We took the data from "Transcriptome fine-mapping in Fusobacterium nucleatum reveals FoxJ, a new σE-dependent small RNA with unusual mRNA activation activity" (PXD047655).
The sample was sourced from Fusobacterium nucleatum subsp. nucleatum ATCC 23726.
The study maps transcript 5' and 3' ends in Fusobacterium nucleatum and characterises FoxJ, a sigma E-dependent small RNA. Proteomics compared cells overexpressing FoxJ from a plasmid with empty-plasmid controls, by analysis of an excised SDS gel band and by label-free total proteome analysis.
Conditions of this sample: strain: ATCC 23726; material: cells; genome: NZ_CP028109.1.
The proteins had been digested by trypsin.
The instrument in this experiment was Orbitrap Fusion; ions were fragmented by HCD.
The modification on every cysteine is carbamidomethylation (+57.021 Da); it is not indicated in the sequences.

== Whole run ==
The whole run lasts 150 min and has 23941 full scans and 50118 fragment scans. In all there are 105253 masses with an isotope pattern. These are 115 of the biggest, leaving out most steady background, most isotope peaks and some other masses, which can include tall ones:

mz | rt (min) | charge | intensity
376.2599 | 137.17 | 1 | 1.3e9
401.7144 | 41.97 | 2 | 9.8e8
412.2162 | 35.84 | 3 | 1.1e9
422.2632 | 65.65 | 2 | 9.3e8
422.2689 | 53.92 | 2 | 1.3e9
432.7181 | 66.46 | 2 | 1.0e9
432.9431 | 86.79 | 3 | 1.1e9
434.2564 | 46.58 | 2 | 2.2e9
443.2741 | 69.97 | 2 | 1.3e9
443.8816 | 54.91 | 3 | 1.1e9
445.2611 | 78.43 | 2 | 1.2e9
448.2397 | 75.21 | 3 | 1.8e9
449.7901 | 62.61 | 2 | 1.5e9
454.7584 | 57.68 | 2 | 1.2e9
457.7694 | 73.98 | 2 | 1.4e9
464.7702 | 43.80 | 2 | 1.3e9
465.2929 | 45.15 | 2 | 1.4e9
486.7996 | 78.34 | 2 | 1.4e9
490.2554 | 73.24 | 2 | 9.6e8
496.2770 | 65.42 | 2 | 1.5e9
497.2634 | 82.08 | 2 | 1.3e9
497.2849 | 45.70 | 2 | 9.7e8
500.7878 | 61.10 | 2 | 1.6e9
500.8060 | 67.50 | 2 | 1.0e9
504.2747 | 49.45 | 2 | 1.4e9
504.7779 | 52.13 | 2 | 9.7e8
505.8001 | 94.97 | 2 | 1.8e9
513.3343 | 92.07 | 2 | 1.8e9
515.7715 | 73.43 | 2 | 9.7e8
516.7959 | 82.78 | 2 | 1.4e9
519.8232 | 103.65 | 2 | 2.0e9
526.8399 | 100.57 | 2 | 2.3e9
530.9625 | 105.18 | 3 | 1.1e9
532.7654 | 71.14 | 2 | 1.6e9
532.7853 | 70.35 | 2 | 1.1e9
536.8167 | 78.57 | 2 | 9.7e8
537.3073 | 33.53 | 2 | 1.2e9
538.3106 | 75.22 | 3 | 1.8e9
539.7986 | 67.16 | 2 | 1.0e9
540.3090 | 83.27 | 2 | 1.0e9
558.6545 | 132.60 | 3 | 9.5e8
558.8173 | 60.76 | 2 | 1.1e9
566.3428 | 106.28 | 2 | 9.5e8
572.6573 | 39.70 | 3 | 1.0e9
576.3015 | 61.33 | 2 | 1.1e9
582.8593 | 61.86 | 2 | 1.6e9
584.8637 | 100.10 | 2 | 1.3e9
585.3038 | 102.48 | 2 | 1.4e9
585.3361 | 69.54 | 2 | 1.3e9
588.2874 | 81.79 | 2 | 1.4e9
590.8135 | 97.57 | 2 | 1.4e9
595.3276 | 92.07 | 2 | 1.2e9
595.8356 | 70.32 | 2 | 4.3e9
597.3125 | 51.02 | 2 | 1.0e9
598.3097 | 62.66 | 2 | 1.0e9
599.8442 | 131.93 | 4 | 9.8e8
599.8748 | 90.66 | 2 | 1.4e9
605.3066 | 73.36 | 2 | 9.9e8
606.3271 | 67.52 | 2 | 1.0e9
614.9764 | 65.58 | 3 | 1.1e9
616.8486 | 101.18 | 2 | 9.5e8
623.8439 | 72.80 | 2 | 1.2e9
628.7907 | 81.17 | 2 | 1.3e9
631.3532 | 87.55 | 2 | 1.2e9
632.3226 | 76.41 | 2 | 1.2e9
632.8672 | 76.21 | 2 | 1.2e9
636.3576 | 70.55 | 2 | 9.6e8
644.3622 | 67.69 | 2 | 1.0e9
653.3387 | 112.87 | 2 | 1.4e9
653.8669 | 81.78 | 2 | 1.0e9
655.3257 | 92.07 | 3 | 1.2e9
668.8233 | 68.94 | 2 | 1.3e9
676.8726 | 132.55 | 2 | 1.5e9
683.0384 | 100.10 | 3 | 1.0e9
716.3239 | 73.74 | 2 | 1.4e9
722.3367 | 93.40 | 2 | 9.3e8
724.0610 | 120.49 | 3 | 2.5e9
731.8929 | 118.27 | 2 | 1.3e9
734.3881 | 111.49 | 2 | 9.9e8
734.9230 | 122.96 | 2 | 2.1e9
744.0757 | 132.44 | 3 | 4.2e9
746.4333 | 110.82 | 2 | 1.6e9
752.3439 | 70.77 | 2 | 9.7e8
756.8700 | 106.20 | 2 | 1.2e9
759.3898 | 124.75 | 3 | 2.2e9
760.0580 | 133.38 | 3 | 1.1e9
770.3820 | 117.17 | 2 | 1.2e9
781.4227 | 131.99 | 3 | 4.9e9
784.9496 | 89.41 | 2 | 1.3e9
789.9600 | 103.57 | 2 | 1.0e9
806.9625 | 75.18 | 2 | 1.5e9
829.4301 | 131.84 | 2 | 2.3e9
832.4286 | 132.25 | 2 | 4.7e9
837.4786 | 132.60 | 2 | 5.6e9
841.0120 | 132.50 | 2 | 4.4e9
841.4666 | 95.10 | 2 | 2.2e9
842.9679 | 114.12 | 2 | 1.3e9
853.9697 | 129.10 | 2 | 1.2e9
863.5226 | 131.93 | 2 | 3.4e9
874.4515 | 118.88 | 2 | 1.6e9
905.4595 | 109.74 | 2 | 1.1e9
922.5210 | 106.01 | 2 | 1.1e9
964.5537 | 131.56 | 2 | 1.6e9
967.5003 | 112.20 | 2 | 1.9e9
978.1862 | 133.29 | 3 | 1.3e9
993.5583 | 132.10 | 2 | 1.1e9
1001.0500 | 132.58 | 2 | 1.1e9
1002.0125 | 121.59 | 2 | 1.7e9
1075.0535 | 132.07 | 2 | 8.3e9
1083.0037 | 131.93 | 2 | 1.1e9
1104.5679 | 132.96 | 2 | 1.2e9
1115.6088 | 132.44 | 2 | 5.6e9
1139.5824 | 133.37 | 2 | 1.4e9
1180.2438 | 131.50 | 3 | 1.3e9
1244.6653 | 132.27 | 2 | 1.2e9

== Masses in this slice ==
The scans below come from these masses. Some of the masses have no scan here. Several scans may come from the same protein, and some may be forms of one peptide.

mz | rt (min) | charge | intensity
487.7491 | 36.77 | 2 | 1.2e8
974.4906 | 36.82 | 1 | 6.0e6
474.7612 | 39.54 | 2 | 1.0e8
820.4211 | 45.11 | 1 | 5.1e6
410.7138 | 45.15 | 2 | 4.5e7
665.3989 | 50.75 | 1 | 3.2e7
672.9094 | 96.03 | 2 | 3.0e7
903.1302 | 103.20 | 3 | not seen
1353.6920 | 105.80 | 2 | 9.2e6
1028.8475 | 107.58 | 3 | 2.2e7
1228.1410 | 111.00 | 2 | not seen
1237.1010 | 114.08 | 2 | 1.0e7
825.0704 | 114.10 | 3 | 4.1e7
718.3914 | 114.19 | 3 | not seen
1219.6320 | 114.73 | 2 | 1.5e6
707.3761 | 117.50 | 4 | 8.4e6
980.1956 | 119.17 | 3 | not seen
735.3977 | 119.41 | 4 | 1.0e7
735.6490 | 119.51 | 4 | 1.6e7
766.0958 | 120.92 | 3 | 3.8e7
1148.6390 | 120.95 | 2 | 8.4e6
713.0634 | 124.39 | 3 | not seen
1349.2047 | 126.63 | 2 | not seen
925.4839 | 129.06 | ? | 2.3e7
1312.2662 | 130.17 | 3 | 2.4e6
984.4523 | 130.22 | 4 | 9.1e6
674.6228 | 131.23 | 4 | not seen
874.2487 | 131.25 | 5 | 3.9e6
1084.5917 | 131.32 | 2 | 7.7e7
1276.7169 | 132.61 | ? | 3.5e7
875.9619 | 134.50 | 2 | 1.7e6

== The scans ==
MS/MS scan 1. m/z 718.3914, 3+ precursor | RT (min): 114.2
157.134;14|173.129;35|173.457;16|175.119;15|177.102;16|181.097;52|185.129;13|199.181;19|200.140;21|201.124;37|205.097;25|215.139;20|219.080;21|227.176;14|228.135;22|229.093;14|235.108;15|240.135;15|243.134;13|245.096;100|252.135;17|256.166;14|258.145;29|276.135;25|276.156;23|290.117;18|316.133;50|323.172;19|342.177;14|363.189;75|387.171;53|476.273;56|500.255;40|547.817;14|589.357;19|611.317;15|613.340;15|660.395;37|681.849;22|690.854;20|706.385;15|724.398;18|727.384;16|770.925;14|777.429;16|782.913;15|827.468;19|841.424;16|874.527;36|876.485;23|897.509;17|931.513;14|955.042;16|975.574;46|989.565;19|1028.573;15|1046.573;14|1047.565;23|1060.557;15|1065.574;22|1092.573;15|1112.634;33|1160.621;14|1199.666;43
Labelled peaks: 276.156 is y2 +EK, 363.189 is y3 +S, 476.273 is y4 +L, 589.357 is y5 +I, 660.395 is y6 +A, 874.527 is y8 +TI, 975.574 is y9 +T, 1112.634 is y10 +H, 1199.666 is y11 +S, 770.925 is y14++ +NNL, 827.468 is y15++ +L, 955.042 is y18++ +AAI, 245.096 is b2 +PM(ox), 316.133 is b3 +A, 387.171 is b4 +A, 500.255 is b5 +I, 613.340 is b6 +L, 727.384 is b7 +N, 841.424 is b8 +N, 690.854 is b13++, 782.913 is b15++ +IA, 258.145 is y2-H2O, 547.817 is y10-H2O++, 181.097 is b2-CH4SO, 252.135 is b3-CH4SO, 323.172 is b4-CH4SO, 777.429 is b8-CH4SO, 681.849 is b13-H2O++, 157.134 is int(AI-CO), 173.129 is int(LS-CO), 185.129 is int(AI), 199.181 is int(IL-CO), 200.140 is int(LN-CO), 201.124 is int(LS), 215.139 is int(TI), 219.080 is int(M(ox)A), 227.176 is int(IL), 228.135 is int(LN), 229.093 is int(NN), 256.166 is int(AAI), 290.117 is int(M(ox)AA), 342.177 is int(LNN)
Peptide candidates: {"PM(ox)AAILNNLSHTTIAILSEK": "firm"}
From: ABC transporter, substrate-binding protein, family 5 (oppA3, D5RBV3)

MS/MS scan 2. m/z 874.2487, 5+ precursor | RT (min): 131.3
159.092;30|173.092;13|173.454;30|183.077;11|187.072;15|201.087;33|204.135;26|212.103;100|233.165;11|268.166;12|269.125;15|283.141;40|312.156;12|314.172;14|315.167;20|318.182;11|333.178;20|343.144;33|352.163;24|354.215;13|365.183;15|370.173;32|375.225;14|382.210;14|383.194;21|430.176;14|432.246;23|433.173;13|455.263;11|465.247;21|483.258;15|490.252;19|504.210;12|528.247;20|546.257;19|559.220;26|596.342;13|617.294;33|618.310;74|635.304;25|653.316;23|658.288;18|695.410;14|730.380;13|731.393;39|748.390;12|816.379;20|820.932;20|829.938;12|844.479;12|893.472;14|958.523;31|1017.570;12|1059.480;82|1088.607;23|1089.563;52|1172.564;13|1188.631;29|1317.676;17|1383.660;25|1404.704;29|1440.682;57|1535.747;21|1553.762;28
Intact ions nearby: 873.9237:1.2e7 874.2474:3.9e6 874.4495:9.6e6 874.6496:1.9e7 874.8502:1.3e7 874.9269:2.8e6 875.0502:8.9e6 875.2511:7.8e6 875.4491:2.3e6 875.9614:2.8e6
Labelled peaks: 375.225 is y3 +VEK, 490.252 is y4 +D, 653.316 is y5 +Y, 816.379 is y6 +Y, 1059.480 is y8 +WG, 1172.564 is y9 +I, 1383.660 is y11 +PN, 1440.682 is y12 +G, 1553.762 is y13 +I, 201.087 is b2 +EA, 314.172 is b3 +I, 635.304 is b6 +SYA, 748.390 is b7 +I, 829.938 is b15++, 1535.747 is y13-H2O, 183.077 is b2-H2O, 383.194 is b4-H2O, 546.257 is b5-H2O, 617.294 is b6-H2O, 730.380 is b7-H2O, 820.932 is b15-H2O++, 173.092 is a2, 268.166 is int(IGP), 269.125 is int(GPN), 283.141 is int(PAN), 315.167 is int(NSI), 318.182 is int(FLG), 354.215 is int(QKP), 370.173 is int(PANS), 382.210 is int(IGPN), 483.258 is int(PANSI), 596.342 is int(PANSII), 159.092 is immonium W
Peptide candidates: {"EAISYAIDQKPIIDTVFLGAGEPANSIIGPNIWGYYDVEK": "good"}
From: ABC transporter, substrate-binding protein, family 5 (oppA3, D5RBV3)

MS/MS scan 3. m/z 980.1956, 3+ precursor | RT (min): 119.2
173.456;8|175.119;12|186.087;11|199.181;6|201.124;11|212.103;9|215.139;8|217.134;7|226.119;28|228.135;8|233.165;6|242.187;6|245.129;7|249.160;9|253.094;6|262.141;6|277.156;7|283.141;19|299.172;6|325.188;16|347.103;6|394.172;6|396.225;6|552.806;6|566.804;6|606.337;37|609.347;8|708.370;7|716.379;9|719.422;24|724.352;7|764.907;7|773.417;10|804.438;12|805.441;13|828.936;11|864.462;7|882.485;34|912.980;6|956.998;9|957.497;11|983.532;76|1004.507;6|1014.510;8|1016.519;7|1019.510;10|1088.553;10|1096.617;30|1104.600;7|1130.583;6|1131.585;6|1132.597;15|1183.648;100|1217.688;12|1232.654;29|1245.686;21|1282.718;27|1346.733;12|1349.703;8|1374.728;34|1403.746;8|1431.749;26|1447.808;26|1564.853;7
Labelled peaks: 175.119 is y1 +R, 606.337 is y5, 719.422 is y6 +L, 882.485 is y7 +Y, 983.532 is y8 +T, 1096.617 is y9 +I, 1183.648 is y10 +S, 1282.718 is y11 +V, 1564.853 is y14 +GPQ, 242.187 is b2 +LK, 1019.510 is b8, 1132.597 is b9 +L, 566.804 is b9++, 1245.686 is b10 +L, 1374.728 is b11 +E, 1431.749 is b12 +G, 716.379 is b12++, 764.907 is b13++ +P, 828.936 is b14++ +Q, 912.980 is b16-H2O++, 1104.600 is a9, 1217.688 is a10, 1346.733 is a11, 201.124 is int(SI), 215.139 is int(TL), 226.119 is int(PQ), 228.135 is int(QV), 249.160 is int(YL-CO), 277.156 is int(YL), 283.141 is int(GPQ), 325.188 is int(PQV)
Peptide candidates: {"LKEDERFTLLEGPQVSITYLGFNLR": "firm"}
From: ABC transporter, substrate-binding protein, family 5 (oppA3, D5RBV3)

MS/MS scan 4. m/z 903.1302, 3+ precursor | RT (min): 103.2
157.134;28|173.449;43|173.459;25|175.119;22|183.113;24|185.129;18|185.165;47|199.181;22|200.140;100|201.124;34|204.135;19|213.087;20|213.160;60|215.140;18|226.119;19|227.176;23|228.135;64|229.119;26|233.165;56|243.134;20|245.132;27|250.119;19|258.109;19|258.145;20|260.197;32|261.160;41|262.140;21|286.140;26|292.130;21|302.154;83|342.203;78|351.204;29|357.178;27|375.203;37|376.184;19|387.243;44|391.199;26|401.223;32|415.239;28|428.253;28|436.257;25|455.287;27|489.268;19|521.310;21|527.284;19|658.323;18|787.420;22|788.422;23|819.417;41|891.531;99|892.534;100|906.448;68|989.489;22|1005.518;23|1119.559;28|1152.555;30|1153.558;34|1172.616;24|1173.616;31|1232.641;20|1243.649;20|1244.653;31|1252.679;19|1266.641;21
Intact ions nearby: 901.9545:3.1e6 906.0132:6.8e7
Labelled peaks: -
Peptide candidates: no confident match

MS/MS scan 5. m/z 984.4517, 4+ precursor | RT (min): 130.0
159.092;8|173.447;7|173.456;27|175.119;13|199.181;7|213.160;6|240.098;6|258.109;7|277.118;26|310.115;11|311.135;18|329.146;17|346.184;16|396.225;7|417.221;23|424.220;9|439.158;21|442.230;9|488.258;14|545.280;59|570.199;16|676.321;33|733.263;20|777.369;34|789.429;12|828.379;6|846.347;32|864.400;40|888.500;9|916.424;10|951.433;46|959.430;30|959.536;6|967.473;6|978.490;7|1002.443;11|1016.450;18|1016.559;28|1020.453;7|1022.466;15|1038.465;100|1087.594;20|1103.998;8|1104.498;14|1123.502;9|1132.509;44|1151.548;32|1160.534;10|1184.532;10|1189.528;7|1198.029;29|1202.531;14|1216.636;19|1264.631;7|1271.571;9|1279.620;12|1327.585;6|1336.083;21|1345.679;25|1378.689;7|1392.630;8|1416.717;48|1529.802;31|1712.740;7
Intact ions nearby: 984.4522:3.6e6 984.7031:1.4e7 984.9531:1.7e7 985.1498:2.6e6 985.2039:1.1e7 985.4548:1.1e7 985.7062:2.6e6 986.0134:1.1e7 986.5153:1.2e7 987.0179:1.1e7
Labelled peaks: 175.119 is y1 +R, 346.184 is y3 +GN, 417.221 is y4 +A, 488.258 is y5 +A, 545.280 is y6 +G, 676.321 is y7 +M, 777.369 is y8 +T, 864.400 is y9 +S, 951.433 is y10 +S, 1038.465 is y11 +S, 1151.548 is y12 +I, 1264.631 is y13 +L, 310.115 is b3 +GDH, 439.158 is b4 +E, 570.199 is b5 +M, 733.263 is b6 +Y, 846.347 is b7 +L, 959.430 is b8 +L, 1016.450 is b9 +G, 1202.531 is b10 +W, 916.424 is b16++, 1022.466 is b18++ +PD, 1103.998 is b19++ +Y, 1132.509 is b20++ +G, 1198.029 is b21++ +M, 1271.571 is b22++ +F, 1336.083 is b23++ +E, 1392.630 is b24++ +L, 1020.453 is y11-H2O, 1184.532 is b10-H2O, 1123.502 is b20-H2O++, 277.118 is int(FE), 159.092 is immonium W, 1104.498 is b19++ isotope
Peptide candidates: {"GDHEMYLLGWGTVTRDPDYGMFELISSSTMGAAGNR": "firm"}
From: ABC transporter, substrate-binding protein, family 5 (oppA3, D5RBV3)

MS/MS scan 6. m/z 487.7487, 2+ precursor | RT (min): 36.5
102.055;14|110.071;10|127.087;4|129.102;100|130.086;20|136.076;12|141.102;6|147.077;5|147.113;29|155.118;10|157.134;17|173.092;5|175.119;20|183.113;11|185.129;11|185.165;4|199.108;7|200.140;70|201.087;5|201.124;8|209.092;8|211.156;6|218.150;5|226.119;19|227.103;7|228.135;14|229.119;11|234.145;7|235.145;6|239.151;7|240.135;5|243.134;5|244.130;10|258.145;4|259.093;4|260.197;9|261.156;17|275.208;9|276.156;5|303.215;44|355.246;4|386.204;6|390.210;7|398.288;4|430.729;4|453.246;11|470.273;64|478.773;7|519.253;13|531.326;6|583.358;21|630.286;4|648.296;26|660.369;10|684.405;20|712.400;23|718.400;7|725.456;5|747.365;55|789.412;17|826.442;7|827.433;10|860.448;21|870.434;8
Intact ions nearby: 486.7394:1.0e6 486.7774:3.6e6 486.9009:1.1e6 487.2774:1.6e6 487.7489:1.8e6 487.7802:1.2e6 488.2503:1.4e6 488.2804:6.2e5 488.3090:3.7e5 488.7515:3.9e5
Labelled peaks: 175.119 is y1 +R, 390.210 is y3 +TN, 519.253 is y4 +E, 648.296 is y5 +E, 747.365 is y6 +V, 860.448 is y7 +I, 430.729 is y7++, 228.135 is b2 +NI, 630.286 is y5-H2O, 200.140 is a2, 102.055 is immonium E
Peptide candidates: {"NIVEETNR": "firm"}
From: ABC transporter, substrate-binding protein, family 5 (oppA3, D5RBV3)
Probable second peptide in the scan: RVVDLENK, charge 2, m/z 486.78; its peaks: 147.113 is y1, 261.156 is y2, 355.246 is b3, 470.273 is b4, 583.358 is b5, 712.400 is b6, 826.442 is b7

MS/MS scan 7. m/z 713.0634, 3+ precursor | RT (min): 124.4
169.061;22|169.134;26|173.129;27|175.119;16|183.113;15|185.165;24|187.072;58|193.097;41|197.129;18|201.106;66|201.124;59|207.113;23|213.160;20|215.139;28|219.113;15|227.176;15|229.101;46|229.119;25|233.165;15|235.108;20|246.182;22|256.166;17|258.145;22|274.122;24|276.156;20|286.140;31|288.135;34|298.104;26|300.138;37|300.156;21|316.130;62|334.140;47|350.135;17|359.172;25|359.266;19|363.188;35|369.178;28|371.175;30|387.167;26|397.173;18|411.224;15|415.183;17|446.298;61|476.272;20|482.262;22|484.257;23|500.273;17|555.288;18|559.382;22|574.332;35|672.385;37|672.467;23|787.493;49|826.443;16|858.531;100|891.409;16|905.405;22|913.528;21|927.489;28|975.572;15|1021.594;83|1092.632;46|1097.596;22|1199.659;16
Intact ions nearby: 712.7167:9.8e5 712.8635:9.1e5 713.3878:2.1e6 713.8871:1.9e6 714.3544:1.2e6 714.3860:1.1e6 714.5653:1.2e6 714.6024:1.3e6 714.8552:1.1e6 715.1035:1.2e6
Against scan 1, this peptide measures about 15.98 Da lighter. Shared peaks include that scan's y2, y3, y4, y9 and y11.
Labelled peaks: 276.156 is y2 +EK, 363.188 is y3 +S, 476.272 is y4 +L, 975.572 is y9, 1199.659 is y11 +SH, 229.101 is b2 +PM, 300.138 is b3 +A, 371.175 is b4 +A, 484.257 is b5 +I, 258.145 is y2-H2O, 201.106 is a2
Peptide candidates: {"PMAAILNNLSHTTIAILSEK": "good"}
From: ABC transporter, substrate-binding protein, family 5 (oppA3, D5RBV3)

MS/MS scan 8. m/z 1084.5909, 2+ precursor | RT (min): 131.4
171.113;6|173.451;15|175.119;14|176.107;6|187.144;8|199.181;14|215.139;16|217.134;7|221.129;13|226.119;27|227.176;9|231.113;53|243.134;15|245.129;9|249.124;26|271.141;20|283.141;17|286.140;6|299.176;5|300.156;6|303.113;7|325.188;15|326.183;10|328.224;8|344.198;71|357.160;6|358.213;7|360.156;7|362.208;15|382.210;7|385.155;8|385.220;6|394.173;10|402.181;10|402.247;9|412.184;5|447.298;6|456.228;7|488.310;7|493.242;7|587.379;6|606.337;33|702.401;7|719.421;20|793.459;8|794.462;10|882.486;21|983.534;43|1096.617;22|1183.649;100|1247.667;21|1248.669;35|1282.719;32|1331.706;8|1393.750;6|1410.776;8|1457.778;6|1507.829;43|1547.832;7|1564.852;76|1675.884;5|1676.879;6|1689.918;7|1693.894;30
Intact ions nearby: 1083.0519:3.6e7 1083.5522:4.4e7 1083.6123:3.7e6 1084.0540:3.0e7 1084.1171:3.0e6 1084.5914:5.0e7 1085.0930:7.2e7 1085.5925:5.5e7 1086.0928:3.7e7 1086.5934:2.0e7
Against scan 3, this peptide measures about 770.40 Da lighter. Shared peaks include that scan's y5, y6, y7, y8, y9, y10, y11 and y14. Shifted by that mass: scan 3's b9 to 362.208 (b3 here).
Labelled peaks: 175.119 is y1 +R, 402.247 is y3 +NL, 606.337 is y5 +GF, 719.421 is y6 +L, 882.486 is y7 +Y, 983.534 is y8 +T, 1096.617 is y9 +I, 1183.649 is y10 +S, 1282.719 is y11 +V, 1410.776 is y12 +Q, 1507.829 is y13 +P, 1564.852 is y14 +G, 1693.894 is y15 +E, 249.124 is b2 +FT, 362.208 is b3 +L, 385.220 is y3-NH3, 702.401 is y6-NH3, 1393.750 is y12-NH3, 1547.832 is y14-NH3, 1675.884 is y15-H2O, 1676.879 is y15-NH3, 231.113 is b2-H2O, 344.198 is b3-H2O, 221.129 is a2, 171.113 is int(LG), 187.144 is int(TL-CO), 199.181 is int(LL-CO), 215.139 is int(TL), 226.119 is int(PQ), 227.176 is int(LL), 243.134 is int(LE), 283.141 is int(GPQ), 300.156 is int(LEG), 325.188 is int(PQV), 328.224 is int(TLL), 382.210 is int(GPQV), 412.184 is int(EGPQ)
Peptide candidates: {"FTLLEGPQVSITYLGFNLR": "firm"}
From: ABC transporter, substrate-binding protein, family 5 (oppA3, D5RBV3)
Probable second peptide in the scan: VGNMVLVDDGLLELDVVEIK, charge 2, m/z 1085.59; its peaks: 271.141 is b3, 402.181 is b4, 488.310 is y4, 587.379 is y5, 1457.778 is y13

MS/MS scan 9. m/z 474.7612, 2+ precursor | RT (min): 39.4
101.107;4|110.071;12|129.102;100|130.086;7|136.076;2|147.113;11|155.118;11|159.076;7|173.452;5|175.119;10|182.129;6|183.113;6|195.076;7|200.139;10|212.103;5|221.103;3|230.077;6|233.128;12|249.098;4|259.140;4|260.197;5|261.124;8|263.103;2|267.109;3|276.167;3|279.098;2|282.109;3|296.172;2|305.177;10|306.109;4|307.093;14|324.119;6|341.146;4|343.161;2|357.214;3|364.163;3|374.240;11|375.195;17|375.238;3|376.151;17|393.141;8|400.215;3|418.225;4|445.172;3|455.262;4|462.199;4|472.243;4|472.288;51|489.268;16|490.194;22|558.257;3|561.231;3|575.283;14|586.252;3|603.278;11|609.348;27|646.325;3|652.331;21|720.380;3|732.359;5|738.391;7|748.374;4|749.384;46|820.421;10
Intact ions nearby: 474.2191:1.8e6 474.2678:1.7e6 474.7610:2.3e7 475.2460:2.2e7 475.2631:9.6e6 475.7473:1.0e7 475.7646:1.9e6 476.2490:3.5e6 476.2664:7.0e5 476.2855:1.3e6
Labelled peaks: 147.113 is y1 +K, 260.197 is y2 +L, 374.240 is y3 +N, 489.268 is y4 +D, 652.331 is y5 +Y, 749.384 is y6 +P, 375.195 is y6++, 820.421 is y7 +A, 200.139 is b2 +KA, 575.283 is b5 +PYD, 129.102 is y1-H2O, 130.086 is y1-NH3, 357.214 is y3-NH3, 472.243 is y4-NH3, 732.359 is y6-NH3, 182.129 is b2-H2O, 183.113 is b2-NH3, 558.257 is b5-NH3, 101.107 is a1, 343.161 is int(DNL), 376.151 is int(PYD), 393.141 is int(YDN), 490.194 is int(PYDN), 603.278 is int(PYDNL), 136.076 is immonium Y
Peptide candidates: {"KAPYDNLK": "firm"}
From: ABC transporter, substrate-binding protein, family 5 (oppA3, D5RBV3)

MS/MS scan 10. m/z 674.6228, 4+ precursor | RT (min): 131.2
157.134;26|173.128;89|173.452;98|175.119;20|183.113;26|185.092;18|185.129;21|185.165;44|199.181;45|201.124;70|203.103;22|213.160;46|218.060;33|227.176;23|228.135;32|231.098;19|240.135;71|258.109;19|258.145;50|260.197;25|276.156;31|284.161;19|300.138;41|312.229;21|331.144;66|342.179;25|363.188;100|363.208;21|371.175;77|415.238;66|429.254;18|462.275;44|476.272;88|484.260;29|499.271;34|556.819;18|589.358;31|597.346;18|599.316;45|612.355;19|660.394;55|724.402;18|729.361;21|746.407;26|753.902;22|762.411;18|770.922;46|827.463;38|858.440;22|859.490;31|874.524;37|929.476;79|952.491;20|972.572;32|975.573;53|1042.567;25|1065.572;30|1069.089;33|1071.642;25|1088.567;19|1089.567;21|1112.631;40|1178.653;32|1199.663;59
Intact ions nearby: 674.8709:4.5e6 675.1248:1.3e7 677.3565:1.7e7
Relative to scan 7, this peptide measures about 558.29 Da heavier. The peaks in common include scan 7's y2, y3, y4, y9 and y11. Shifted by that mass: that scan's b3 to 858.440 (b8 here), b4 to 929.476 (b9 here), b5 to 1042.567 (b10 here).
Labelled peaks: 276.156 is y2 +EK, 363.188 is y3 +S, 476.272 is y4 +L, 589.358 is y5 +I, 660.394 is y6 +A, 874.524 is y8 +TI, 975.573 is y9 +T, 1112.631 is y10 +H, 556.819 is y10++, 1199.663 is y11 +S, 770.922 is y14++ +NNL, 827.463 is y15++ +L, 1069.089 is y20++, 201.124 is b2 +VT, 858.440 is b8, 929.476 is b9 +A, 1042.567 is b10 +I, 258.145 is y2-H2O, 429.254 is y8-NH3++, 762.411 is y14-NH3++, 183.113 is b2-H2O, 284.161 is b3-H2O, 173.128 is a2, 157.134 is int(AI-CO), 185.092 is int(TT-H2O), 185.129 is int(AI), 199.181 is int(IL-CO), 203.103 is int(TT), 227.176 is int(IL), 228.135 is int(LN), 231.098 is int(TE), 300.138 is int(PMA), 342.179 is int(LNN), 371.175 is int(PMAA), 484.260 is int(PMAAI), 597.346 is int(PMAAIL)
Peptide candidates: {"VTTEKPMAAILNNLSHTTIAILSEK": "firm"}
From: ABC transporter, substrate-binding protein, family 5 (oppA3, D5RBV3)
Probable second peptide in the scan: CGLLFGEAVVIINDEIKK, charge 3, m/z 673.37; its peaks: 218.060 is b2, 331.144 is b3, 746.407 is y6, 859.490 is y7, 972.572 is y8, 1071.642 is y9

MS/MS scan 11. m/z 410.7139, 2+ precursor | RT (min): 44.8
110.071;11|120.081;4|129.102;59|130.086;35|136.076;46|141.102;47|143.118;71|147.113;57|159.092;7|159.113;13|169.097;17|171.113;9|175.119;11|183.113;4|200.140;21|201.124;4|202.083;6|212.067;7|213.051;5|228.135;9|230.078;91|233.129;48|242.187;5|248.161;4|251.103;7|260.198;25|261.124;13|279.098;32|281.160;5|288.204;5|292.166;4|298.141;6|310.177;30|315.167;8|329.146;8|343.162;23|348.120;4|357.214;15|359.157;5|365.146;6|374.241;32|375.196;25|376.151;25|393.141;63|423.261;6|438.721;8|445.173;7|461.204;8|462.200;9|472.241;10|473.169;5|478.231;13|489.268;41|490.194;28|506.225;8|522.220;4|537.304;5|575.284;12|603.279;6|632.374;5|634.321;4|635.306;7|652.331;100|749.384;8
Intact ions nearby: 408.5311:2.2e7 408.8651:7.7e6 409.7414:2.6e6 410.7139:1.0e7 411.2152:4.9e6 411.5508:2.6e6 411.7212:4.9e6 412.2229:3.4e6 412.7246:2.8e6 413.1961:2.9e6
Compared with scan 9, this peptide measures about 128.09 Da lighter. The peaks in common include that scan's y1, y2, y3, y4, y5, y6 and y6++.
Labelled peaks: 147.113 is y1 +K, 260.198 is y2 +L, 374.241 is y3 +N, 489.268 is y4 +D, 652.331 is y5 +Y, 749.384 is y6 +P, 375.196 is y6++, 169.097 is b2 +AP, 129.102 is y1-H2O, 130.086 is y1-NH3, 242.187 is y2-H2O, 357.214 is y3-NH3, 472.241 is y4-NH3, 634.321 is y5-H2O, 635.306 is y5-NH3, 141.102 is a2, 343.162 is int(DNL), 376.151 is int(PYD), 393.141 is int(YDN), 490.194 is int(PYDN), 506.225 is int(YDNL), 603.279 is int(PYDNL), 136.076 is immonium Y
Peptide candidates: {"APYDNLK": "firm"}
From: ABC transporter, substrate-binding protein, family 5 (oppA3, D5RBV3)

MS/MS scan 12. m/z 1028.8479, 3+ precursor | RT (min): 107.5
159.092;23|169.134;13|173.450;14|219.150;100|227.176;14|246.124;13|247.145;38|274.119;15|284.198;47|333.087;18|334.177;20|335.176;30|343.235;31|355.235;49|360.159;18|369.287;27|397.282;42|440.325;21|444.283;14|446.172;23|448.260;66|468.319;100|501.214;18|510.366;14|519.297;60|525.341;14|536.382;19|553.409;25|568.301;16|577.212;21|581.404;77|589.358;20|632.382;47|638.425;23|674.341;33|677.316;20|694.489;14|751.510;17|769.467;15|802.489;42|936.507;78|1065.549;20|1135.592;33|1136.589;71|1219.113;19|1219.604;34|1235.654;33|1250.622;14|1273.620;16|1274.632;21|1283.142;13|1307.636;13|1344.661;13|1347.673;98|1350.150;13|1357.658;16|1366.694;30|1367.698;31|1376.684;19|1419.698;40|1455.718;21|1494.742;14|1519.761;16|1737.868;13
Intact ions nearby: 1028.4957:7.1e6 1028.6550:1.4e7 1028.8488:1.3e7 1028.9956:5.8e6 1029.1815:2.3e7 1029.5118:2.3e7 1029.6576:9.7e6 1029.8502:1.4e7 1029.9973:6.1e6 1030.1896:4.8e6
Labelled peaks: 343.235 is y3 +PVK, 444.283 is y4 +T, 1135.592 is y9, 568.301 is y9++, 1250.622 is y10 +D, 1347.673 is y11 +P, 674.341 is y11++, 1494.742 is y12 +F, 1219.113 is y21++, 1283.142 is y22++ +Q, 1419.698 is y24++ +SW, 247.145 is b2 +FV, 334.177 is b3 +S, 1519.761 is b13, 1737.868 is b15 +AF, 1274.632 is y22-NH3++, 219.150 is a2, 360.159 is int(FPD), 159.092 is immonium W, 1219.604 is y21++ isotope
Peptide candidates: {"FVSWQSGDRITLEAFPDYWRGETPVK": "good"}
From: ABC transporter, substrate-binding protein, family 5 (oppA3, D5RBV3)
Probable second peptide in the scan: LGCDMLMVAEPSYSLELK, charge 2, m/z 1028.49; its peaks: 446.172 is b4, 577.212 is b5, 589.358 is y5, 936.507 is y8, 1065.549 is y9, 1136.589 is y10, 1235.654 is y11, 1366.694 is y12

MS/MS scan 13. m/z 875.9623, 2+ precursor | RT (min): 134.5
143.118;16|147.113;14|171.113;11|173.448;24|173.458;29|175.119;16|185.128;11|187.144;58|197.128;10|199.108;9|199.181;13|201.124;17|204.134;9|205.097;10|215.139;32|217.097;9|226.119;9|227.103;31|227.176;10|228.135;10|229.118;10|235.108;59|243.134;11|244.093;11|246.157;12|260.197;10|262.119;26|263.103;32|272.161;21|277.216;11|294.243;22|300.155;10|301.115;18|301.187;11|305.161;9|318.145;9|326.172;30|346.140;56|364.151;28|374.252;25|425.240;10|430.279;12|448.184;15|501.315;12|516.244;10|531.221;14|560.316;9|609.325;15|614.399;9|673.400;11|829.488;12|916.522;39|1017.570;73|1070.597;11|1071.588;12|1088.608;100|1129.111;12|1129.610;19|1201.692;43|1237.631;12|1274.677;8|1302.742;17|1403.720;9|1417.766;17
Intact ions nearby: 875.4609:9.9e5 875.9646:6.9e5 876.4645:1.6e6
Labelled peaks: 175.119 is y1 +R, 430.279 is y4 +AAI, 501.315 is y5 +A, 614.399 is y6 +I, 829.488 is y8 +NT, 916.522 is y9 +S, 1017.570 is y10 +T, 1088.608 is y11 +A, 1201.692 is y12 +L, 1302.742 is y13 +T, 1417.766 is y14 +D, 205.097 is b2 +FG, 262.119 is b3 +G, 448.184 is b5 +AD, 1070.597 is y11-H2O, 1071.588 is y11-NH3, 531.221 is b6-H2O, 244.093 is int(GAD), 301.115 is int(GGAD)
Peptide candidates: {"FGGADTLATSNTIAAAIR isolated at M+1": "good"}
From: Electron transfer flavoprotein domain protein (etfB, D5RDU8)

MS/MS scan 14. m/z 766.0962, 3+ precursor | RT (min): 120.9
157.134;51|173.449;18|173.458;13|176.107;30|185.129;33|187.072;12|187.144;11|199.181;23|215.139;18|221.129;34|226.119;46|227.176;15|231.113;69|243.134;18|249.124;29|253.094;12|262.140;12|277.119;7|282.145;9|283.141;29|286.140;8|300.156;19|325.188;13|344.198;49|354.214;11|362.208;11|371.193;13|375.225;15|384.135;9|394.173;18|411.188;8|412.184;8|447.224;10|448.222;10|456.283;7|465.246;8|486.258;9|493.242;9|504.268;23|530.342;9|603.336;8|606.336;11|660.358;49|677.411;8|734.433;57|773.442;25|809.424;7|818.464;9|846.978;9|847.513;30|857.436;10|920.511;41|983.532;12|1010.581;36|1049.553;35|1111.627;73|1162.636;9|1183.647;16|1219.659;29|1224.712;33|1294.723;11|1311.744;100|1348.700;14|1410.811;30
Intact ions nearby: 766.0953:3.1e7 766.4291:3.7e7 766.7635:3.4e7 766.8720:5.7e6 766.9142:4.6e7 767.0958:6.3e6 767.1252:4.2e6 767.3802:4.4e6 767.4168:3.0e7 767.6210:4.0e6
Against scan 8, this peptide measures about 128.10 Da heavier. Shared peaks include scan 8's b2 and b3. Shifted by that mass: scan 8's y3 to 530.342 (y4 here), y5 to 734.433 (y6 here), y6 to 847.513 (y7 here), y7 to 1010.581 (y8 here), y8 to 1111.627 (y9 here).
Labelled peaks: 530.342 is y4, 677.411 is y5 +F, 734.433 is y6 +G, 847.513 is y7 +L, 1010.581 is y8 +Y, 1111.627 is y9 +T, 1224.712 is y10 +I, 1311.744 is y11 +S, 1410.811 is y12 +V, 818.464 is y14++ +PQ, 846.978 is y15++ +G, 249.124 is b2 +FT, 362.208 is b3 +L, 1294.723 is y11-NH3, 231.113 is b2-H2O, 344.198 is b3-H2O, 221.129 is a2, 187.072 is int(EG), 187.144 is int(TL-CO), 199.181 is int(LL-CO), 215.139 is int(TL), 226.119 is int(PQ), 227.176 is int(LL), 243.134 is int(LE), 282.145 is int(LEG-H2O), 283.141 is int(GPQ), 300.156 is int(LEG), 325.188 is int(PQV), 412.184 is int(EGPQ)
Peptide candidates: {"FTLLEGPQVSITYLGFNLRK": "firm"}
From: ABC transporter, substrate-binding protein, family 5 (oppA3, D5RBV3)

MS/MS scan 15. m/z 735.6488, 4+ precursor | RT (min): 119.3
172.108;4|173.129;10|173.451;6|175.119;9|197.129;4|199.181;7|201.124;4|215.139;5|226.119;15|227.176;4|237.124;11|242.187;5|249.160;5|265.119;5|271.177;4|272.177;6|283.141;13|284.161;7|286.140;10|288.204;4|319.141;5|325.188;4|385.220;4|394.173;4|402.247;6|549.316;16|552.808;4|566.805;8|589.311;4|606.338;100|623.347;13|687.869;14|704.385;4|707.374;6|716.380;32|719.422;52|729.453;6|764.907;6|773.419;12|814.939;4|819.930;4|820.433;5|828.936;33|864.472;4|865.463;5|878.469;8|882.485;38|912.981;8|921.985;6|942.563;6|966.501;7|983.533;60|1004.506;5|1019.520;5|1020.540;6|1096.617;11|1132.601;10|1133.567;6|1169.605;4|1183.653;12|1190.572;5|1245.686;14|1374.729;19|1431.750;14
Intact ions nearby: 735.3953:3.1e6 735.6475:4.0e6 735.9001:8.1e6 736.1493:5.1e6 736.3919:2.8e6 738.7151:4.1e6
Labelled peaks: 175.119 is y1 +R, 288.204 is y2 +L, 402.247 is y3 +N, 549.316 is y4 +F, 606.338 is y5 +G, 719.422 is y6 +L, 882.485 is y7 +Y, 983.533 is y8 +T, 1096.617 is y9 +I, 1183.653 is y10 +S, 242.187 is b2 +LK, 1019.520 is b8, 1132.601 is b9 +L, 566.805 is b9++, 1245.686 is b10 +L, 623.347 is b10++, 1374.729 is b11 +E, 687.869 is b11++, 1431.750 is b12 +G, 716.380 is b12++, 764.907 is b13++ +P, 828.936 is b14++ +Q, 878.469 is b15++ +V, 921.985 is b16++ +S, 271.177 is y2-NH3, 385.220 is y3-NH3, 589.311 is y5-NH3, 865.463 is y7-NH3, 966.501 is y8-NH3, 707.374 is b12-H2O++, 819.930 is b14-H2O++, 912.981 is b16-H2O++, 1020.540 is b18-NH3++, 173.129 is int(SI-CO), 197.129 is int(TL-H2O), 199.181 is int(LL-CO), 201.124 is int(SI), 215.139 is int(TL), 226.119 is int(PQ), 227.176 is int(LL), 237.124 is int(TY-CO), 265.119 is int(TY), 283.141 is int(GPQ), 319.141 is int(GFN), 325.188 is int(PQV), 820.433 is b14-H2O++ isotope
Peptide candidates: {"LKEDERFTLLEGPQVSITYLGFNLR isolated at M+1": "firm"}
From: ABC transporter, substrate-binding protein, family 5 (oppA3, D5RBV3)

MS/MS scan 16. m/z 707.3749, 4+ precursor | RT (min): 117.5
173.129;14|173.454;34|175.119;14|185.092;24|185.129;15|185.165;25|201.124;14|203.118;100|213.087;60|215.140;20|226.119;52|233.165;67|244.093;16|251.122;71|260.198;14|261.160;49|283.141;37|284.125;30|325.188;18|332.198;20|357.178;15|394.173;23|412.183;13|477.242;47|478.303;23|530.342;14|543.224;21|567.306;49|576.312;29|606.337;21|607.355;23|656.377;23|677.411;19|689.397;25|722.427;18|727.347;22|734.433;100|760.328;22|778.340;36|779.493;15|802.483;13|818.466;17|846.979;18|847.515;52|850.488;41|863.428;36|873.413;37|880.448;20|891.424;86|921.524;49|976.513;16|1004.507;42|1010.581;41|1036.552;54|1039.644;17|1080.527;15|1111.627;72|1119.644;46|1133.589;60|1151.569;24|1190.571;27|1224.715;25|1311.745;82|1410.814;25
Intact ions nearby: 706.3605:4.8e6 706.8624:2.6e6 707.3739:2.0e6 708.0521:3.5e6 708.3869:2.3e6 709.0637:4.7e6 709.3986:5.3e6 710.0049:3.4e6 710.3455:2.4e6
Labelled peaks: 530.342 is y4, 677.411 is y5 +F, 734.433 is y6 +G, 847.515 is y7 +L, 1010.581 is y8 +Y, 1111.627 is y9 +T, 1224.715 is y10 +I, 1311.745 is y11 +S, 656.377 is y11++, 1410.814 is y12 +V, 818.466 is y14++ +PQ, 846.979 is y15++ +G, 778.340 is b6, 891.424 is b7 +L, 1004.507 is b8 +L, 1190.571 is b10 +EG, 760.328 is b6-H2O, 873.413 is b7-H2O, 863.428 is a7, 976.513 is a8, 283.141 is int(GPQ), 284.125 is int(EGP), 325.188 is int(PQV), 412.183 is int(EGPQ)
Peptide candidates: {"EDERFTLLEGPQVSITYLGFNLRK isolated at M+1": "firm"}
From: ABC transporter, substrate-binding protein, family 5 (oppA3, D5RBV3)

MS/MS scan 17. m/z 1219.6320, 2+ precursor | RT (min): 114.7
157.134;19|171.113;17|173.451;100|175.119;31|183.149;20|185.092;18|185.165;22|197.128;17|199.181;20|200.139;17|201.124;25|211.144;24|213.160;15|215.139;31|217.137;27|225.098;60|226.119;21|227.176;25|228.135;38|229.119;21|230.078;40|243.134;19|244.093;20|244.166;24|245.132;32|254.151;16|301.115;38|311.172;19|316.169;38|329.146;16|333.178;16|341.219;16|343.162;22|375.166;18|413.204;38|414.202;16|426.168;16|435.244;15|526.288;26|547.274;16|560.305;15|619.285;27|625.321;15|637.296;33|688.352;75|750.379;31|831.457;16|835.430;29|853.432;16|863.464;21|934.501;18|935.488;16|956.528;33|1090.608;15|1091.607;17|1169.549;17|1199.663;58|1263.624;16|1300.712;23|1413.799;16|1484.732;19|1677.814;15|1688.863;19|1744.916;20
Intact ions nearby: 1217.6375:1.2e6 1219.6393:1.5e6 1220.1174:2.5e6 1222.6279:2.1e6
Labelled peaks: -
Peptide candidates: no peptide assigned

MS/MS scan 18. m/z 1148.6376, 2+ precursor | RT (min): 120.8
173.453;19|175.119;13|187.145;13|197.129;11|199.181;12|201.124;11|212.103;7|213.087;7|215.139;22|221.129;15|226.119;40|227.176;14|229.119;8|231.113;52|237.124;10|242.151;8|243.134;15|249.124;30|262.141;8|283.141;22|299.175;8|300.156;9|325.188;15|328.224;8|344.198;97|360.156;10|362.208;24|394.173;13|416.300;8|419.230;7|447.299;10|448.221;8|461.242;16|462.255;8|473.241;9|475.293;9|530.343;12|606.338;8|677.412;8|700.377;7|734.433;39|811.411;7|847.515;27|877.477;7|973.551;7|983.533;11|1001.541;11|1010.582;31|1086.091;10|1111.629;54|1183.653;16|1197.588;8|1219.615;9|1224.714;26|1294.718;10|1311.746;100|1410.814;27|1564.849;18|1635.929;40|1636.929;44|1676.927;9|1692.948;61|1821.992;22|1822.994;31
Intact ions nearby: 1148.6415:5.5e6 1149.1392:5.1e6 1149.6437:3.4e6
Same neutral mass as scan 14, at another charge and at about the same time. The peaks in common include that scan's y5, y6, y7, y8, y9, y10, y11 and y12.
Labelled peaks: 416.300 is y3 +LRK, 530.343 is y4 +N, 677.412 is y5 +F, 734.433 is y6 +G, 847.515 is y7 +L, 1010.582 is y8 +Y, 1111.629 is y9 +T, 1224.714 is y10 +I, 1311.746 is y11 +S, 1410.814 is y12 +V, 1635.929 is y14 +PQ, 1692.948 is y15 +G, 1821.992 is y16 +E, 249.124 is b2 +FT, 362.208 is b3 +L, 475.293 is b4 +L, 1294.718 is y11-NH3, 231.113 is b2-H2O, 344.198 is b3-H2O, 221.129 is a2, 447.299 is a4, 187.145 is int(TL-CO), 197.129 is int(TL-H2O), 199.181 is int(LL-CO), 201.124 is int(SI), 215.139 is int(TL), 226.119 is int(PQ), 227.176 is int(LL), 243.134 is int(LE), 283.141 is int(GPQ), 300.156 is int(LEG), 325.188 is int(PQV), 328.224 is int(TLL), 1636.929 is y14 isotope, 1822.994 is y16 isotope
Peptide candidates: {"FTLLEGPQVSITYLGFNLRK": "firm"}
From: ABC transporter, substrate-binding protein, family 5 (oppA3, D5RBV3)

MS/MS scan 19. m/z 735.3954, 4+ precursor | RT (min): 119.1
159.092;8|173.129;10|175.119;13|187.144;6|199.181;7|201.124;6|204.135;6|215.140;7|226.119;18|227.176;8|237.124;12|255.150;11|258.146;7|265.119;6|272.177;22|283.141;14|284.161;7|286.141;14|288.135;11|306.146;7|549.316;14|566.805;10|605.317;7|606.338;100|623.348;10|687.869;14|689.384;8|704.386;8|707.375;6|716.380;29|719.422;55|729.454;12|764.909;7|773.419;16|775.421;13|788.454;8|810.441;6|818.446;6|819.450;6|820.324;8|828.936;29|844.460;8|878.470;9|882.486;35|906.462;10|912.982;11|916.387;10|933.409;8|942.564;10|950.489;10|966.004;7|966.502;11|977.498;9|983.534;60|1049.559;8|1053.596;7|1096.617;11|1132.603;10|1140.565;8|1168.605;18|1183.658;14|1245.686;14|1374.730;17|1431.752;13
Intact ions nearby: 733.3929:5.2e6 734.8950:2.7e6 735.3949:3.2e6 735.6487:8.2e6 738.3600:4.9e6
Same neutral mass as scan 3, in a different charge state and at about the same time. Recurring here: that scan's b14++, y1, y5, y6, y7, y8, y9 and y10.
Labelled peaks: 175.119 is y1 +R, 549.316 is y4 +FNL, 606.338 is y5 +G, 719.422 is y6 +L, 882.486 is y7 +Y, 983.534 is y8 +T, 1096.617 is y9 +I, 1183.658 is y10 +S, 818.446 is y21+++, 1132.603 is b9, 566.805 is b9++, 1245.686 is b10 +L, 623.348 is b10++, 1374.730 is b11 +E, 687.869 is b11++, 1431.752 is b12 +G, 716.380 is b12++, 764.909 is b13++ +P, 828.936 is b14++ +Q, 878.470 is b15++ +V, 966.502 is y8-NH3, 707.375 is b12-H2O++, 912.982 is b16-H2O++, 173.129 is int(SI-CO), 187.144 is int(TL-CO), 199.181 is int(LL-CO), 201.124 is int(SI), 215.140 is int(TL), 226.119 is int(PQ), 227.176 is int(LL), 237.124 is int(TY-CO), 258.146 is int(KE), 265.119 is int(TY), 283.141 is int(GPQ)
Peptide candidates: {"LKEDERFTLLEGPQVSITYLGFNLR": "firm"}
From: ABC transporter, substrate-binding protein, family 5 (oppA3, D5RBV3)

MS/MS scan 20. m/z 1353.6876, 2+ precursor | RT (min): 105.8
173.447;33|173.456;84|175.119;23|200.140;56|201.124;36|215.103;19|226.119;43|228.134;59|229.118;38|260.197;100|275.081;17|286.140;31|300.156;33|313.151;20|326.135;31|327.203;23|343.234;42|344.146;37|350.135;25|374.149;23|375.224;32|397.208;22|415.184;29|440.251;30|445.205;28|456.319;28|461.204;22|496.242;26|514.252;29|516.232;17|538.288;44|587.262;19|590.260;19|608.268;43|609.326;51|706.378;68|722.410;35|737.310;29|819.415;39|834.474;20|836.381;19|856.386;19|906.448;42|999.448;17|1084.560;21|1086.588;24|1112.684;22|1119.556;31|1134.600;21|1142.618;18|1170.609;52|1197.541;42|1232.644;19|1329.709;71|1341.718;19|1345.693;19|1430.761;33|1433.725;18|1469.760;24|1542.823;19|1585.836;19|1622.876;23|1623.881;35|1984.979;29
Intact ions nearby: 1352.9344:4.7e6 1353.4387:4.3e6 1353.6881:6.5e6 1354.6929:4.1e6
Labelled peaks: 260.197 is y2 +IK, 375.224 is y3 +D, 538.288 is y4 +Y, 609.326 is y5 +A, 722.410 is y6 +I, 228.134 is b2 +NI, 327.203 is b3 +V, 1170.609 is b10, 1469.760 is b13 +GLE, 1984.979 is b18, 1119.556 is y10-NH3, 200.140 is a2, 1142.618 is a10, 300.156 is int(GLE), 350.135 is int(AYD), 415.184 is int(GELD)
Peptide candidates: {"NIVEETNRTIGLETGELDIAYDIK": "good"}
From: ABC transporter, substrate-binding protein, family 5 (oppA3, D5RBV3)

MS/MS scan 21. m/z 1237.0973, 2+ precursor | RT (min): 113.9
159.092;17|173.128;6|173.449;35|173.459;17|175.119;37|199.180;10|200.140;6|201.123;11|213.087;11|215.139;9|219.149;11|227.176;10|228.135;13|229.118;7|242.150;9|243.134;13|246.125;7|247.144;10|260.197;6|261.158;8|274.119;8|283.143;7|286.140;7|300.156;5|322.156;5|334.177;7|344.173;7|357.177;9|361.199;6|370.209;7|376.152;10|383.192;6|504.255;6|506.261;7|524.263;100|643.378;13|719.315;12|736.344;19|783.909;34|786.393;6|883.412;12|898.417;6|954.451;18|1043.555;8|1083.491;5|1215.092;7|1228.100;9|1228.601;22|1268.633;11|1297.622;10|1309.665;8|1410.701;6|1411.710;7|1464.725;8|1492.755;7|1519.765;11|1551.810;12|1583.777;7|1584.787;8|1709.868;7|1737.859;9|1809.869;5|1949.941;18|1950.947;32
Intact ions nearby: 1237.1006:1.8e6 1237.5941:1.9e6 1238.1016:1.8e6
Compared with scan 12, this peptide measures about 611.34 Da lighter. Recurring here: scan 12's b2, b3, b13 and b15. Shifted by that mass: that scan's y9 to 524.263 (y3 here), y11 to 736.344 (y5 here), y12 to 883.412 (y6 here).
Labelled peaks: 175.119 is y1 +R, 361.199 is y2 +W, 524.263 is y3 +Y, 736.344 is y5 +PD, 883.412 is y6 +F, 954.451 is y7 +A, 1083.491 is y8 +E, 1297.622 is y10 +TL, 1410.701 is y11 +I, 783.909 is y12++ +R, 247.144 is b2 +FV, 334.177 is b3 +S, 1519.765 is b13, 1737.859 is b15 +AF, 1949.941 is b17 +PD, 344.173 is y2-NH3, 719.315 is y5-NH3, 219.149 is a2, 1709.868 is a15, 1228.100 is precursor-H2O++, 213.087 is int(PD), 215.139 is int(IT), 243.134 is int(LE), 246.125 is int(SW-CO), 274.119 is int(SW), 376.152 is int(PDY), 159.092 is immonium W, 1228.601 is precursor-H2O++ isotope, 1411.710 is y11 isotope, 1950.947 is b17 isotope
Peptide candidates: {"FVSWQSGDRITLEAFPDYWR": "firm"}
From: ABC transporter, substrate-binding protein, family 5 (oppA3, D5RBV3)

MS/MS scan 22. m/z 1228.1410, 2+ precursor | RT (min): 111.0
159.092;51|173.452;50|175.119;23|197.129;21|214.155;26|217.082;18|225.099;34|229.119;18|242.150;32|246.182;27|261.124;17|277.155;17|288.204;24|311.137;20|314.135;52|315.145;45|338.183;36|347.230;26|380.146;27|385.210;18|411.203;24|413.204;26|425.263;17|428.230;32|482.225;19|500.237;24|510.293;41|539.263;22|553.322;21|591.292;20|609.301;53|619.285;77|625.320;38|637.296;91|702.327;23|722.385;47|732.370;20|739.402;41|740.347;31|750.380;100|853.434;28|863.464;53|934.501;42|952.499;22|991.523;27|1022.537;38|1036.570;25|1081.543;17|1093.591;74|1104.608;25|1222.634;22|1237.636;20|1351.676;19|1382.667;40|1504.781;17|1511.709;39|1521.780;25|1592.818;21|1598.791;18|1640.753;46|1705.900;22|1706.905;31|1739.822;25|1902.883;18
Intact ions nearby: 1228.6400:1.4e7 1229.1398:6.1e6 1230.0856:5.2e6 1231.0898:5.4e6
Labelled peaks: 246.182 is y2 +VK, 347.230 is y3 +T, 510.293 is y4 +Y, 625.320 is y5 +D, 740.347 is y6 +D, 853.434 is y7 +L, 952.499 is y8 +V, 1081.543 is y9 +E, 1237.636 is y11 +GV, 1351.676 is y12 +N, 1521.780 is y14 +GI, 1592.818 is y15 +A, 1705.900 is y16 +L, 314.135 is b3 +SPE, 413.204 is b4 +V, 500.237 is b5 +S, 637.296 is b6 +H, 750.380 is b7 +I, 863.464 is b8 +L, 934.501 is b9 +A, 991.523 is b10 +G, 1104.608 is b11 +I, 482.225 is b5-H2O, 619.285 is b6-H2O, 732.370 is b7-H2O, 385.210 is a4, 609.301 is a6, 722.385 is a7, 225.099 is int(SH), 229.119 is int(EV), 242.150 is int(LAG), 338.183 is int(SHI), 380.146 is int(DYT), 1706.905 is y16 isotope
Peptide candidates: {"SPEVSHILAGINGVEVLDDYTVK": "firm"}
From: ABC transporter, substrate-binding protein, family 5 (oppA3, D5RBV3)

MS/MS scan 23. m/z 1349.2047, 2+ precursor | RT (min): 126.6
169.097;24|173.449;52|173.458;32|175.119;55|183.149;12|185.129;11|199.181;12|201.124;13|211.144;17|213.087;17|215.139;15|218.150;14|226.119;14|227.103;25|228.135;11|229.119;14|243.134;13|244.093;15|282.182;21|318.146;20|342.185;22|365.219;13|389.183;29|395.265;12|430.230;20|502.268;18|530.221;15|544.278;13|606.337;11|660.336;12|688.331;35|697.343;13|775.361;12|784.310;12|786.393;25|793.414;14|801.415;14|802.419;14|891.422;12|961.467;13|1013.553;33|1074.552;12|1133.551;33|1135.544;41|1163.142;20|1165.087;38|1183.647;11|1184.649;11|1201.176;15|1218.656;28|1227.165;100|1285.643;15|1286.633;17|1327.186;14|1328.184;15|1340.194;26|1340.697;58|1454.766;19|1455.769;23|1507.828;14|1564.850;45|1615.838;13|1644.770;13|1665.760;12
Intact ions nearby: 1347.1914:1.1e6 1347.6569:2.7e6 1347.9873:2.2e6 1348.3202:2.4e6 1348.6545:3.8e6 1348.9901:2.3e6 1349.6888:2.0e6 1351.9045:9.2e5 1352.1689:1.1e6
Compared with scan 19, this peptide measures about 241.16 Da lighter. Shared peaks include that scan's y1, y5 and y10. Moved by the same mass: that scan's b11 to 1133.551 (b9 here).
Labelled peaks: 175.119 is y1 +R, 606.337 is y5, 1183.647 is y10, 1507.828 is y13 +PQV, 1564.850 is y14 +G, 1227.165 is y21++, 530.221 is b4, 891.422 is b7 +FTL, 1133.551 is b9 +LE, 1218.656 is y21-NH3++, 1340.194 is precursor-H2O++, 1340.697 is precursor-NH3++, 1184.649 is y10 isotope
Peptide candidates: {"EDERFTLLEGPQVSITYLGFNLR": "good"}
From: ABC transporter, substrate-binding protein, family 5 (oppA3, D5RBV3)

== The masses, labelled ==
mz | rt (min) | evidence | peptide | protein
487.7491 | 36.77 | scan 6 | NIVEETNR | oppA3
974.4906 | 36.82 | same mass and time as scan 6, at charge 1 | NIVEETNR | oppA3
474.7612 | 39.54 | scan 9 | KAPYDNLK | oppA3
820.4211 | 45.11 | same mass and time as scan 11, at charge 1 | APYDNLK | oppA3
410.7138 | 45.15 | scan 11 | APYDNLK | oppA3
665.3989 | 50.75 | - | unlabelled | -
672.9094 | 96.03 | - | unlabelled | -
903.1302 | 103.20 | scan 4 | unlabelled | -
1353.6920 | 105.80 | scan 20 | NIVEETNRTIGLETGELDIAYDIK | oppA3
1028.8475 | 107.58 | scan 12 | FVSWQSGDRITLEAFPDYWRGETPVK | oppA3
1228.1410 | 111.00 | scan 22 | SPEVSHILAGINGVEVLDDYTVK | oppA3
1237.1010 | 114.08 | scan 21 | FVSWQSGDRITLEAFPDYWR | oppA3
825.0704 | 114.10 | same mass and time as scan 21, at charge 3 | FVSWQSGDRITLEAFPDYWR | oppA3
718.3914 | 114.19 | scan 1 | PM(ox)AAILNNLSHTTIAILSEK | oppA3
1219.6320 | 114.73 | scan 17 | unlabelled | -
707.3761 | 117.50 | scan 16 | EDERFTLLEGPQVSITYLGFNLRK isolated at M+1 | oppA3
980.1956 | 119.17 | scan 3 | LKEDERFTLLEGPQVSITYLGFNLR | oppA3
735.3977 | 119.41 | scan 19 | LKEDERFTLLEGPQVSITYLGFNLR | oppA3
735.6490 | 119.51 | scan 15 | LKEDERFTLLEGPQVSITYLGFNLR isolated at M+1 | oppA3
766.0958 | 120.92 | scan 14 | FTLLEGPQVSITYLGFNLRK | oppA3
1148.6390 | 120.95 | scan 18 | FTLLEGPQVSITYLGFNLRK | oppA3
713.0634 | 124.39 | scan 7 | PMAAILNNLSHTTIAILSEK | oppA3
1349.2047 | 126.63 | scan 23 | EDERFTLLEGPQVSITYLGFNLR | oppA3
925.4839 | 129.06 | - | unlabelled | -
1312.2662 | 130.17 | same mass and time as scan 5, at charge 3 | GDHEMYLLGWGTVTRDPDYGMFELISSSTMGAAGNR | oppA3
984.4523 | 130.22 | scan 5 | GDHEMYLLGWGTVTRDPDYGMFELISSSTMGAAGNR | oppA3
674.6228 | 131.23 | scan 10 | VTTEKPMAAILNNLSHTTIAILSEK | oppA3
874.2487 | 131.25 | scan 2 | EAISYAIDQKPIIDTVFLGAGEPANSIIGPNIWGYYDVEK | oppA3
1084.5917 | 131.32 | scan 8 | FTLLEGPQVSITYLGFNLR | oppA3
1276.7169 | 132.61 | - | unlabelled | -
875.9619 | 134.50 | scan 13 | FGGADTLATSNTIAAAIR isolated at M+1 | etfB

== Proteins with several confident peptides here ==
- Scans 1, 2, 3, 5, 6, 7, 8, 9, 10, 11, 12, 14, 15, 16, 18, 19, 20, 21, 22 and 23: 16 peptides of ABC transporter, substrate-binding protein, family 5 (oppA3, D5RBV3). These scans cover residues 128-175, 196-221, 227-250, 257-289, 292-331 and 399-434 of its 511 residues.